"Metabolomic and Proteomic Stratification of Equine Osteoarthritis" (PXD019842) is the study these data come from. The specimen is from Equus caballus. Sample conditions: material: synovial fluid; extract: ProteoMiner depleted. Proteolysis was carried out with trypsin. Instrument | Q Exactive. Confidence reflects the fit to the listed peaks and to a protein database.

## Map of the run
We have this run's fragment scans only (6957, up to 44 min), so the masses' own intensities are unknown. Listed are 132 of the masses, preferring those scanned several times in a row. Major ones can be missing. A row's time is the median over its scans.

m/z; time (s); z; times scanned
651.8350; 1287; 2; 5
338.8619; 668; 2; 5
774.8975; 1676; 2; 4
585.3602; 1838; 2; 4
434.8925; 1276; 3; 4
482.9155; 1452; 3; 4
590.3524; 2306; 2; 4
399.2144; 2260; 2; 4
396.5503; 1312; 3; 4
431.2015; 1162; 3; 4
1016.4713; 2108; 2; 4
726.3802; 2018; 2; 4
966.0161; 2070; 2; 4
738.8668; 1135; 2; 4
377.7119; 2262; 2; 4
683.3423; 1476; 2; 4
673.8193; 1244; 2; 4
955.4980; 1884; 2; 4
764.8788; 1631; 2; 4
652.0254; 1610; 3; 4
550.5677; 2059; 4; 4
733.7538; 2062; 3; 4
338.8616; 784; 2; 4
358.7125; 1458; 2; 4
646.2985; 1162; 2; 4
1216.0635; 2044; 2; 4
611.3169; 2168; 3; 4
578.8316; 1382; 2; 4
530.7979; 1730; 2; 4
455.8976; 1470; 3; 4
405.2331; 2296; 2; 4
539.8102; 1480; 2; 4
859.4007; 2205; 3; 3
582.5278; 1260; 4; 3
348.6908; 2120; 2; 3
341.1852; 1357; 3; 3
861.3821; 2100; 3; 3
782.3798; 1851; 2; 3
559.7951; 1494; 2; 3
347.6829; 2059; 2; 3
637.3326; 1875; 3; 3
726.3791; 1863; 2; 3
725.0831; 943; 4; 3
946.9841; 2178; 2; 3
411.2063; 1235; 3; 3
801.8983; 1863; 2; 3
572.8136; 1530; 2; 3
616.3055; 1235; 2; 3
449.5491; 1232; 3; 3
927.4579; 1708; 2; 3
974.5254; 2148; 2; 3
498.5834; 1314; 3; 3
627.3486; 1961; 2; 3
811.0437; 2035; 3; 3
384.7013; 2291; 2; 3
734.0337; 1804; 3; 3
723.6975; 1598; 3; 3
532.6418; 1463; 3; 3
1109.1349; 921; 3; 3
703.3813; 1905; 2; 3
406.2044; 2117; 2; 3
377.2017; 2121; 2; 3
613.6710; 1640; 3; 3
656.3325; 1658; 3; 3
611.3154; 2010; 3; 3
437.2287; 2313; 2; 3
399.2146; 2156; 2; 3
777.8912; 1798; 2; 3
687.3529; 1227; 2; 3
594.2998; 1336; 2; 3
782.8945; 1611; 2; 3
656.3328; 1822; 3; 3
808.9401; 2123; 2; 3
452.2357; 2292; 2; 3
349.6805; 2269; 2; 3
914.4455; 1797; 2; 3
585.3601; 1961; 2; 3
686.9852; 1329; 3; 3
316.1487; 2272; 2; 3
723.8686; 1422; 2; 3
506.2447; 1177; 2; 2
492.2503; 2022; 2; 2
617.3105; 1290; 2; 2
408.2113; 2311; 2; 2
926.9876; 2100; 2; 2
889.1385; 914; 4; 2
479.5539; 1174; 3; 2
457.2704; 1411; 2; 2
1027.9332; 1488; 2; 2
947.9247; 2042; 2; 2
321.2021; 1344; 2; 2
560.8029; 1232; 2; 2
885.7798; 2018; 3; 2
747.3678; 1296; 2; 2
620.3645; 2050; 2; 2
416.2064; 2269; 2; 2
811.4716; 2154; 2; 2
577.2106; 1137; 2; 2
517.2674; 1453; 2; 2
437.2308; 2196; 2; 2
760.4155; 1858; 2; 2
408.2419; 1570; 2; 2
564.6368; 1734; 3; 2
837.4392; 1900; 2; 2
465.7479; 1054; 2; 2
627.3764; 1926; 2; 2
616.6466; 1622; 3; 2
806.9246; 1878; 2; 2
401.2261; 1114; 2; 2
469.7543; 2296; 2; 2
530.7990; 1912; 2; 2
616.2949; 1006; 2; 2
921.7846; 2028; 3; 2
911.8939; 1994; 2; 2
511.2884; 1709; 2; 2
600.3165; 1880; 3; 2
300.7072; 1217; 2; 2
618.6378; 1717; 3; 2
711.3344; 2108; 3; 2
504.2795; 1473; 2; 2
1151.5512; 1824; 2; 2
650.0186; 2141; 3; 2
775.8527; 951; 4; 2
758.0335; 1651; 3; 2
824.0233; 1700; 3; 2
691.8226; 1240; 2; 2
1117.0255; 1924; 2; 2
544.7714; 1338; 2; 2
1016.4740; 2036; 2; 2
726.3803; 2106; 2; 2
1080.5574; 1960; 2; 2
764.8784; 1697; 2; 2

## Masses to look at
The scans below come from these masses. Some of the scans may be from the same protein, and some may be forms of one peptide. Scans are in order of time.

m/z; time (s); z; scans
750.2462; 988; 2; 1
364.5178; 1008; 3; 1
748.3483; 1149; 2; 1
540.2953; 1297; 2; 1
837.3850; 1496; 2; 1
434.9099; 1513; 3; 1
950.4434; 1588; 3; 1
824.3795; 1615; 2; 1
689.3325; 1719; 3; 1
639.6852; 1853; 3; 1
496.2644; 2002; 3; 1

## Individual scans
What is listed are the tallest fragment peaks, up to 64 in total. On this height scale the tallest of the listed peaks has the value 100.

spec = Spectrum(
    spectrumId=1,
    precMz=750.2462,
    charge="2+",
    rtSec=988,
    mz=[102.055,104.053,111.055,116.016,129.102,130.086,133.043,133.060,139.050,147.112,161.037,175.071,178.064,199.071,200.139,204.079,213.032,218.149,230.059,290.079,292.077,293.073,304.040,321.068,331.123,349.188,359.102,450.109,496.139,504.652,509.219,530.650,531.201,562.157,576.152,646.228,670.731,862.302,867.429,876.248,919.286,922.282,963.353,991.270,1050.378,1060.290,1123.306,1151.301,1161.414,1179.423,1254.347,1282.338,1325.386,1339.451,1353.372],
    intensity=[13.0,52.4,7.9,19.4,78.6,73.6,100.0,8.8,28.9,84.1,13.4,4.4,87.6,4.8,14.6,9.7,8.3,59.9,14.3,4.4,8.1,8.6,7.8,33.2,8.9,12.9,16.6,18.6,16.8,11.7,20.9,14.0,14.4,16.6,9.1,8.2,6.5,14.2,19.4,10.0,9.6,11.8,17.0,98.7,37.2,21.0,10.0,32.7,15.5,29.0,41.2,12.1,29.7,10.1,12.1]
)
Interpretation: C[+57.0215]C[+57.0215]ESTSEDC[+57.0215]MAK with a sodium ion in place of a proton (+21.982 Da) (unlocalised) - 0.90
What each peak is: 147.112: y1; 218.149: y2; 349.188: y3; 509.219: y4; 646.228: y5; 862.302: y7; 963.353: y8; 1050.378: y9; 1179.423: y10; 1339.451: y11; 321.068: b2; 450.109: b3; 991.270: b8; 1151.301: b9; 1282.338: b10; 1353.372: b11; 129.102: y1-H2O; 130.086: y1-NH3; 200.139: y2-H2O; 1161.414: y10-H2O; 133.043: a1; 293.073: a2; 1123.306: a9; 1254.347: a10; 1325.386: a11; 290.079: int. C[+57.0215]E; 292.077: int. C[+57.0215]M; 102.055: imm(E); 104.053: imm(M)

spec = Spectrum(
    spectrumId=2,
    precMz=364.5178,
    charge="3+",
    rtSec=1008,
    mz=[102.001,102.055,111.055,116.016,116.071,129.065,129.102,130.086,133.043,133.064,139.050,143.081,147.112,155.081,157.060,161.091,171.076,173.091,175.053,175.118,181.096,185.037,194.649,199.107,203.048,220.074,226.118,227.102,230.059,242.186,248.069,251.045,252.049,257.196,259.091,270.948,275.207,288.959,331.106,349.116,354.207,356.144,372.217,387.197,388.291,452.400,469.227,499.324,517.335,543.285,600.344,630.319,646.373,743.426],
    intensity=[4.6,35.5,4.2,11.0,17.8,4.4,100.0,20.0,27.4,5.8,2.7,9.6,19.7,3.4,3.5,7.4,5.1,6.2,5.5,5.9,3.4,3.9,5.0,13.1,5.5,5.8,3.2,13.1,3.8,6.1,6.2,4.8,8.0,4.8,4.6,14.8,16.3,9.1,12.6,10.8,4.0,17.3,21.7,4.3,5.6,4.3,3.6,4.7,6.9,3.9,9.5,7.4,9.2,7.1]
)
Interpretation: C[+57.0215]STPEEIKK - 0.99
What each peak is: 147.112: y1; 275.207: y2; 388.291: y3; 194.649: y3(2+); 517.335: y4; 646.373: y5; 743.426: y6; 372.217: y6(2+); 248.069: b2; 349.116: b3; 129.102: y1-H2O; 130.086: y1-NH3; 257.196: y2-H2O; 499.324: y4-H2O; 230.059: b2-H2O; 331.106: b3-H2O; 133.043: a1; 220.074: a2; 356.144: int. PEE; 469.227: int. PEEI; 102.055: imm(E)

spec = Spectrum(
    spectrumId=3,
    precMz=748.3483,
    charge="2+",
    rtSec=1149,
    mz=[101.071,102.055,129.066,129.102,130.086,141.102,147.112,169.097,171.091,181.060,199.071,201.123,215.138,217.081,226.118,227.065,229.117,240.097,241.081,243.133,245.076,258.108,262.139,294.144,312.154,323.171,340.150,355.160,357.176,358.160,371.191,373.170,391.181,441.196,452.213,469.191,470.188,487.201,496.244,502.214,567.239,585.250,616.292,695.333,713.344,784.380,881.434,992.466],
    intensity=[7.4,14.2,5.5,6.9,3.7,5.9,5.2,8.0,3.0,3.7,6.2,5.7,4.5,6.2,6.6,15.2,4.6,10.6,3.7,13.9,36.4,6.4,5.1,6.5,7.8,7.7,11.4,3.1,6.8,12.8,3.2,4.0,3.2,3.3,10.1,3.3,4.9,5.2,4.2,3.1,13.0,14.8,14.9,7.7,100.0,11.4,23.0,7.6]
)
Interpretation: EDLEQPAPPQEDK - 0.99
What each peak is: 147.112: y1; 262.139: y2; 391.181: y3; 616.292: y5; 713.344: y6; 357.176: y6(2+); 784.380: y7; 881.434: y8; 245.076: b2; 358.160: b3; 487.201: b4; 129.102: y1-H2O; 130.086: y1-NH3; 373.170: y3-H2O; 502.214: y4-NH3; 695.333: y6-H2O; 992.466: y9-NH3; 496.244: y9-H2O(2+); 227.065: b2-H2O; 340.150: b3-H2O; 469.191: b4-H2O; 102.055: a1; 217.081: a2; 141.102: int. PA-CO; 169.097: int. PA; 201.123: int. DL-CO; 215.138: int. LE-CO; 226.118: int. QP; 229.117: int. DL; 240.097: int. EQ-H2O; 243.133: int. LE; 258.108: int. EQ; 323.171: int. PPQ; 355.160: int. EQP; 371.191: int. LEQ; 452.213: int. PPQE; 470.188: int. PQED; 567.239: int. PPQED; 101.071: imm(Q)

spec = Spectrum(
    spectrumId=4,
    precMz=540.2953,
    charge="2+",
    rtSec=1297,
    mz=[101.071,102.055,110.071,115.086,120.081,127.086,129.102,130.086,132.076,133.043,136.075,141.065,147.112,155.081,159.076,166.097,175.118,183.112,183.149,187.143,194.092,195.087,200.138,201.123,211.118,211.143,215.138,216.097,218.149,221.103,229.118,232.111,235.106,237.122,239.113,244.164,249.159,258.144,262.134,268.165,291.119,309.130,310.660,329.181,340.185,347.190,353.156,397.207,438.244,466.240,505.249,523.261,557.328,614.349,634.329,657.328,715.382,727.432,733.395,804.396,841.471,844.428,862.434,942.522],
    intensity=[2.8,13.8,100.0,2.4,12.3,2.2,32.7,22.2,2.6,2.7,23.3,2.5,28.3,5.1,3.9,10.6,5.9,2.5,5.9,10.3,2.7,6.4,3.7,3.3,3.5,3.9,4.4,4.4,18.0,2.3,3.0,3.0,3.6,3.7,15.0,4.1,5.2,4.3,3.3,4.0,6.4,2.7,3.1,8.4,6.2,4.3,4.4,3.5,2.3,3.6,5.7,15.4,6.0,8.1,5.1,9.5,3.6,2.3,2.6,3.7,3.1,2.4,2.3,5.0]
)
Interpretation: HTNLGPLEAK - 0.99
What each peak is: 147.112: y1; 218.149: y2; 347.190: y3; 557.328: y5; 614.349: y6; 727.432: y7; 841.471: y8; 942.522: y9; 239.113: b2; 353.156: b3; 466.240: b4; 523.261: b5; 262.134: b5(2+); 310.660: b6(2+); 733.395: b7; 862.434: b8; 129.102: y1-H2O; 130.086: y1-NH3; 200.138: y2-H2O; 201.123: y2-NH3; 329.181: y3-H2O; 221.103: b2-H2O; 505.249: b5-H2O; 715.382: b7-H2O; 844.428: b8-H2O; 211.118: a2; 438.244: a4; 127.086: int. GP-CO; 155.081: int. GP; 183.149: int. PL-CO; 211.143: int. PL; 216.097: int. TN; 268.165: int. LGP; 340.185: int. PLE; 397.207: int. GPLE; 102.055: imm(E); 110.071: imm(H)

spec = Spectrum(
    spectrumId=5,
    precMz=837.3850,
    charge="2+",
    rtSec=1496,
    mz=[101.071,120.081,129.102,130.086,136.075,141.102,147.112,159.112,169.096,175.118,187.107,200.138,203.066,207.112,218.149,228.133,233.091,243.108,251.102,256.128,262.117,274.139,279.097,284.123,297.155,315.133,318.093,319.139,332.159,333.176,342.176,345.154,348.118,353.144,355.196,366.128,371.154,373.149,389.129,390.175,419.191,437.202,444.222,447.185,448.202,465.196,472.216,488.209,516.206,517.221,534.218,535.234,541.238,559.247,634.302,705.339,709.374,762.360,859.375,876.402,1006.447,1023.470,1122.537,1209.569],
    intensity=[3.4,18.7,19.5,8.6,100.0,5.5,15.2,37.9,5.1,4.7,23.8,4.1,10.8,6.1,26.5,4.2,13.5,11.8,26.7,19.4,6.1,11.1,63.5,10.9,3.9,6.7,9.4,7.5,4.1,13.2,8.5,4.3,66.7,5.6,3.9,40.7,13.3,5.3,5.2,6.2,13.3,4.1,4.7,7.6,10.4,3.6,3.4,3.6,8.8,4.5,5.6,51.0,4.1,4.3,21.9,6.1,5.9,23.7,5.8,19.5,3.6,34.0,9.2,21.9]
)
Interpretation: YDSVSVFNGAVSDDAK - 0.99
What each peak is: 147.112: y1; 218.149: y2; 333.176: y3; 448.202: y4; 535.234: y5; 634.302: y6; 705.339: y7; 762.360: y8; 876.402: y9; 1023.470: y10; 1122.537: y11; 1209.569: y12; 279.097: b2; 366.128: b3; 465.196: b4; 129.102: y1-H2O; 130.086: y1-NH3; 200.138: y2-H2O; 517.221: y5-H2O; 859.375: y9-NH3; 1006.447: y10-NH3; 348.118: b3-H2O; 447.185: b4-H2O; 534.218: b5-H2O; 251.102: a2; 437.202: a4; 159.112: int. SV-CO; 169.096: int. SV-H2O; 187.107: int. SV; 203.066: int. DS; 228.133: int. GAV; 243.108: int. NGA; 256.128: int. SVS-H2O; 262.117: int. FN; 274.139: int. SVS; 318.093: int. SDD; 319.139: int. FNG; 342.176: int. NGAV; 389.129: int. SDDA; 390.175: int. FNGA; 120.081: imm(F); 136.075: imm(Y)

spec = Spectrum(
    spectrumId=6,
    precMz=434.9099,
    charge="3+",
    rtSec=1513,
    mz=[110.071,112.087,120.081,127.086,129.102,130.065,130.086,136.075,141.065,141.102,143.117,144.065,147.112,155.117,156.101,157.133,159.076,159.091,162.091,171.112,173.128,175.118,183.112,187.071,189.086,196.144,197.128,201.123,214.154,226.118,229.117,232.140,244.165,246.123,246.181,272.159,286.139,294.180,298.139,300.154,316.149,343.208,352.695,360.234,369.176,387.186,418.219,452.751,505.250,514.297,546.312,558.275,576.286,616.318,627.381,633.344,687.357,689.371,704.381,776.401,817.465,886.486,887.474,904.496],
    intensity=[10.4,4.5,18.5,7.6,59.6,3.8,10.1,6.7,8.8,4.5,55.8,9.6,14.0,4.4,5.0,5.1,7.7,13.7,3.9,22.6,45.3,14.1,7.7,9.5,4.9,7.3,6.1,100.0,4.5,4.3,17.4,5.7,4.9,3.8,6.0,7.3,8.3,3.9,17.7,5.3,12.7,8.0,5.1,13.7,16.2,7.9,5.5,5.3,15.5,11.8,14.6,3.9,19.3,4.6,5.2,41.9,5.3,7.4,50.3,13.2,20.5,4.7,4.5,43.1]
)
Interpretation: VADISLASWGRK - 0.99
What each peak is: 147.112: y1; 360.234: y3; 546.312: y4; 633.344: y5; 704.381: y6; 352.695: y6(2+); 817.465: y7; 904.496: y8; 452.751: y8(2+); 171.112: b2; 286.139: b3; 129.102: y1-H2O; 130.086: y1-NH3; 343.208: y3-NH3; 616.318: y5-NH3; 687.357: y6-NH3; 886.486: y8-H2O; 887.474: y8-NH3; 143.117: a2; 272.159: int. SLA; 298.139: int. DIS-H2O; 300.154: int. ADI; 316.149: int. DIS; 387.186: int. ADIS; 112.087: imm(R-NH3); 159.091: imm(W)

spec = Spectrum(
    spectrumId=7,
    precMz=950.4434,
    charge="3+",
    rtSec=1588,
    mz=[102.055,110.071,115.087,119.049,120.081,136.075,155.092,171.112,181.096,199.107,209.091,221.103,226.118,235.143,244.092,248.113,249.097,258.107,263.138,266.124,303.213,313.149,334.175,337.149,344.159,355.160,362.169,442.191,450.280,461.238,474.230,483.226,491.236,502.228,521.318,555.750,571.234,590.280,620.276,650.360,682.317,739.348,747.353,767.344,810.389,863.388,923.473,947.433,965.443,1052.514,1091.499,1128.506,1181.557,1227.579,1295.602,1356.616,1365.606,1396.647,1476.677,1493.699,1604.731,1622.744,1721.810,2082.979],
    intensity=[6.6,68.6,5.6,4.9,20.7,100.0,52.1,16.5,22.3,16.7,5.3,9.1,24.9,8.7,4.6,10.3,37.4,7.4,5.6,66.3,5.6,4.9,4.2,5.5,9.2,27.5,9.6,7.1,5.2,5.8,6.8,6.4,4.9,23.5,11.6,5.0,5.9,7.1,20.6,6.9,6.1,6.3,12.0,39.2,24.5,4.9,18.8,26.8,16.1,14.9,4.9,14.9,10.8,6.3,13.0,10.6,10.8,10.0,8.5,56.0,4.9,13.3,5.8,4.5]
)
Interpretation: HQPQEFPTYVEPTNEEIC[+57.0215]EAFRK - 0.99
What each peak is: 303.213: y2; 450.280: y3; 521.318: y4; 650.360: y5; 810.389: y6; 923.473: y7; 1052.514: y8; 1181.557: y9; 1295.602: y10; 1396.647: y11; 1493.699: y12; 747.353: y12(2+); 1622.744: y13; 1721.810: y14; 2082.979: y17; 266.124: b2; 491.236: b4; 620.276: b5; 767.344: b6; 965.443: b8; 483.226: b8(2+); 1128.506: b9; 1227.579: b10; 1356.616: b11; 1476.677: y12-NH3; 1604.731: y13-H2O; 248.113: b2-H2O; 249.097: b2-NH3; 947.433: b8-H2O; 555.750: b9-H2O(2+); 739.348: a6; 171.112: int. PT-CO; 181.096: int. PT-H2O; 199.107: int. PT; 226.118: int. QP; 235.143: int. YV-CO; 244.092: int. NE; 258.107: int. QE; 263.138: int. YV; 313.149: int. PTN; 337.149: int. PQE-H2O; 344.159: int. PTY-H2O; 355.160: int. PQE; 362.169: int. PTY; 442.191: int. EPTN; 461.238: int. PTYV; 502.228: int. PQEF; 571.234: int. PTNEE; 590.280: int. PTYVE; 102.055: imm(E); 110.071: imm(H); 120.081: imm(F); 136.075: imm(Y)

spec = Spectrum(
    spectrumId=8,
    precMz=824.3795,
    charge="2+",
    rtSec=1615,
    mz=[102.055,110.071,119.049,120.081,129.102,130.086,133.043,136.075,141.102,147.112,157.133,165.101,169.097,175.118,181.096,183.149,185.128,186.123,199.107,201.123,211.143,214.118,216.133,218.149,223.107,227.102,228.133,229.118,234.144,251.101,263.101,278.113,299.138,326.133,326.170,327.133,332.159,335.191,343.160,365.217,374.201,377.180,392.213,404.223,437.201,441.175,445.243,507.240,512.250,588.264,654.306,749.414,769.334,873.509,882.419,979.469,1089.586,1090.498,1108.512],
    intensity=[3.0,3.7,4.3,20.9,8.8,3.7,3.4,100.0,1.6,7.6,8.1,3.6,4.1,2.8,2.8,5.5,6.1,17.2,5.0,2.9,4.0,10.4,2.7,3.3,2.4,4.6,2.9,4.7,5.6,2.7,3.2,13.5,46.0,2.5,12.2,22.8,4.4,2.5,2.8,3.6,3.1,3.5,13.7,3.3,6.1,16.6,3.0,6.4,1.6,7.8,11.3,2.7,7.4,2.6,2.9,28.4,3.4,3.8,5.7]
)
Interpretation: YYNVEPLDFDGTSK - 0.99
What each peak is: 147.112: y1; 234.144: y2; 335.191: y3; 392.213: y4; 507.240: y5; 654.306: y6; 769.334: y7; 882.419: y8; 979.469: y9; 1108.512: y10; 327.133: b2; 441.175: b3; 129.102: y1-H2O; 130.086: y1-NH3; 216.133: y2-H2O; 374.201: y4-H2O; 1090.498: y10-H2O; 299.138: a2; 183.149: int. PL-CO; 186.123: int. NV-CO; 199.107: int. EP-CO; 201.123: int. VE-CO; 211.143: int. PL; 214.118: int. NV; 227.102: int. EP; 229.118: int. VE; 263.101: int. DF; 278.113: int. YN; 326.170: int. VEP; 343.160: int. NVE; 377.180: int. YNV; 588.264: int. PLDFD; 102.055: imm(E); 120.081: imm(F); 136.075: imm(Y)

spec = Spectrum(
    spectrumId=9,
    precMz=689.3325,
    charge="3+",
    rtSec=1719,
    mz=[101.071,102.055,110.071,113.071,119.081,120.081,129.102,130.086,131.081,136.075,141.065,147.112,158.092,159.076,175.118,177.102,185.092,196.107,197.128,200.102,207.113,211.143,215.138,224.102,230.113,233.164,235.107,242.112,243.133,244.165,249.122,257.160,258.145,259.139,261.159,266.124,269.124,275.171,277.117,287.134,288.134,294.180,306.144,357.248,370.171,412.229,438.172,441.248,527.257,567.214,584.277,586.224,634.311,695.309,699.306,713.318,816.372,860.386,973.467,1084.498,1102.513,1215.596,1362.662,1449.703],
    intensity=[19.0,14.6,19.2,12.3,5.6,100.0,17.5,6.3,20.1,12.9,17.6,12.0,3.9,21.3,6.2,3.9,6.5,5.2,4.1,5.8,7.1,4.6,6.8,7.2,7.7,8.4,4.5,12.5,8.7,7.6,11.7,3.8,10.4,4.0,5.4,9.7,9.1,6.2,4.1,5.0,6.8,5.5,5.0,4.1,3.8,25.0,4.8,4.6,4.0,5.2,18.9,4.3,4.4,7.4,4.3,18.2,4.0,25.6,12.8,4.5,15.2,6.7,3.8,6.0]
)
Interpretation: GTTGTQASFLELFEGDHQK - 0.99
What each peak is: 147.112: y1; 275.171: y2; 412.229: y3; 527.257: y4; 584.277: y5; 713.318: y6; 860.386: y7; 973.467: y8; 1102.513: y9; 1215.596: y10; 1362.662: y11; 1449.703: y12; 159.076: b2; 129.102: y1-H2O; 130.086: y1-NH3; 257.160: y2-H2O; 258.145: y2-NH3; 695.309: y6-H2O; 1084.498: y9-H2O; 141.065: b2-H2O; 242.112: b3-H2O; 131.081: a2; 200.102: int. QA; 207.113: int. SF-CO; 215.138: int. LE-CO; 230.113: int. TQ; 233.164: int. FL-CO; 235.107: int. SF; 243.133: int. LE; 249.122: int. FE-CO; 261.159: int. FL; 266.124: int. HQ; 269.124: int. GTQ-H2O; 277.117: int. FE; 287.134: int. GTQ; 288.134: int. ASF-H2O; 306.144: int. ASF; 438.172: int. GDHQ; 101.071: imm(Q); 102.055: imm(E); 110.071: imm(H); 120.081: imm(F)

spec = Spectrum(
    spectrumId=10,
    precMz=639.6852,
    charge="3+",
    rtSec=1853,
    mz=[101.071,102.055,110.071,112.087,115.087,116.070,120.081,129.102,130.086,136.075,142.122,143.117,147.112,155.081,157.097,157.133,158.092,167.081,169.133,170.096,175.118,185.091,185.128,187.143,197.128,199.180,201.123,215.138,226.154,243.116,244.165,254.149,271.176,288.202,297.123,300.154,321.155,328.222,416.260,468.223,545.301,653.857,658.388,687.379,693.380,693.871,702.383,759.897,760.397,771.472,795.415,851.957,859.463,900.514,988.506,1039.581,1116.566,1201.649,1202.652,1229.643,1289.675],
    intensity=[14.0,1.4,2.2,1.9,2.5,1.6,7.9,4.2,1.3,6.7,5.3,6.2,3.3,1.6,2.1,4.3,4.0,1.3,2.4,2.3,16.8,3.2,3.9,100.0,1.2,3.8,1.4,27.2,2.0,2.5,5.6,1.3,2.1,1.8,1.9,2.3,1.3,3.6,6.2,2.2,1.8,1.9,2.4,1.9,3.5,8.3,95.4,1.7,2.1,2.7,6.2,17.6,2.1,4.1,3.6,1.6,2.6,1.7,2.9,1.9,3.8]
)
Interpretation: TLLADPSYRELIEQLR - 0.99
What each peak is: 175.118: y1; 288.202: y2; 416.260: y3; 545.301: y4; 658.388: y5; 771.472: y6; 900.514: y7; 653.857: y10(2+); 702.383: y11(2+); 759.897: y12(2+); 795.415: y13(2+); 851.957: y14(2+); 215.138: b2; 328.222: b3; 158.092: y1-NH3; 271.176: y2-NH3; 1039.581: y8-NH3; 1202.652: y9-NH3; 1289.675: y10-NH3; 693.380: y11-H2O(2+); 693.871: y11-NH3(2+); 197.128: b2-H2O; 187.143: a2; 157.097: int. PS-CO; 157.133: int. LA-CO; 167.081: int. PS-H2O; 185.091: int. PS; 185.128: int. LA; 300.154: int. LAD; 101.071: imm(Q); 102.055: imm(E); 112.087: imm(R-NH3); 136.075: imm(Y); 760.397: y12(2+) iso1

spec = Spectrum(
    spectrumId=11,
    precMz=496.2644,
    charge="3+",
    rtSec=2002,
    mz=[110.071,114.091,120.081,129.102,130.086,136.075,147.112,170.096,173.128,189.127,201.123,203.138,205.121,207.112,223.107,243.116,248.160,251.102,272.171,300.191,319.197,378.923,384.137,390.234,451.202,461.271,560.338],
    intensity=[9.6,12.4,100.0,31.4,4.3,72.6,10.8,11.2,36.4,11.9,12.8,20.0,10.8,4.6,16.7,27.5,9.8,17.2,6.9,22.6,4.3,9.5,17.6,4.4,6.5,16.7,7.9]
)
Interpretation: SLESLYSFVAAATK - 0.99
What each peak is: 147.112: y1; 248.160: y2; 319.197: y3; 390.234: y4; 461.271: y5; 560.338: y6; 201.123: b2; 129.102: y1-H2O; 130.086: y1-NH3; 173.128: a2; 223.107: int. YS-CO; 251.102: int. YS; 120.081: imm(F); 136.075: imm(Y)

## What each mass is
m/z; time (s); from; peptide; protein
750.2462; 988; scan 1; C[+57.0215]C[+57.0215]ESTSEDC[+57.0215]MAK with a sodium ion in place of a proton (+21.982 Da); the site is not settled; Vitamin D-binding protein (F6T0P6)
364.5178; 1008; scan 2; C[+57.0215]STPEEIKK; DSTN
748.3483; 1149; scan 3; EDLEQPAPPQEDK; SNCG
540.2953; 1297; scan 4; HTNLGPLEAK; C8A
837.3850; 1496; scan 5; YDSVSVFNGAVSDDAK; PCOLCE
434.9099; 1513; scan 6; VADISLASWGRK; Adenosylhomocysteinase (F6VIG9)
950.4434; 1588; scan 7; HQPQEFPTYVEPTNEEIC[+57.0215]EAFRK; Vitamin D-binding protein (F6T0P6)
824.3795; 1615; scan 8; YYNVEPLDFDGTSK; HEXB
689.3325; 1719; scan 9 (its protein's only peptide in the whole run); GTTGTQASFLELFEGDHQK; Adenylosuccinate lyase (K9K2I6) (rests on one peptide)
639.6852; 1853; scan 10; TLLADPSYRELIEQLR; STIP1
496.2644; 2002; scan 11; SLESLYSFVAAATK; PLEC

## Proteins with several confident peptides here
- Scans 1 and 7: 2 peptides of Vitamin D-binding protein (GC, F6T0P6). These scans cover residues 142-164 and 279-290 of its 488 residues.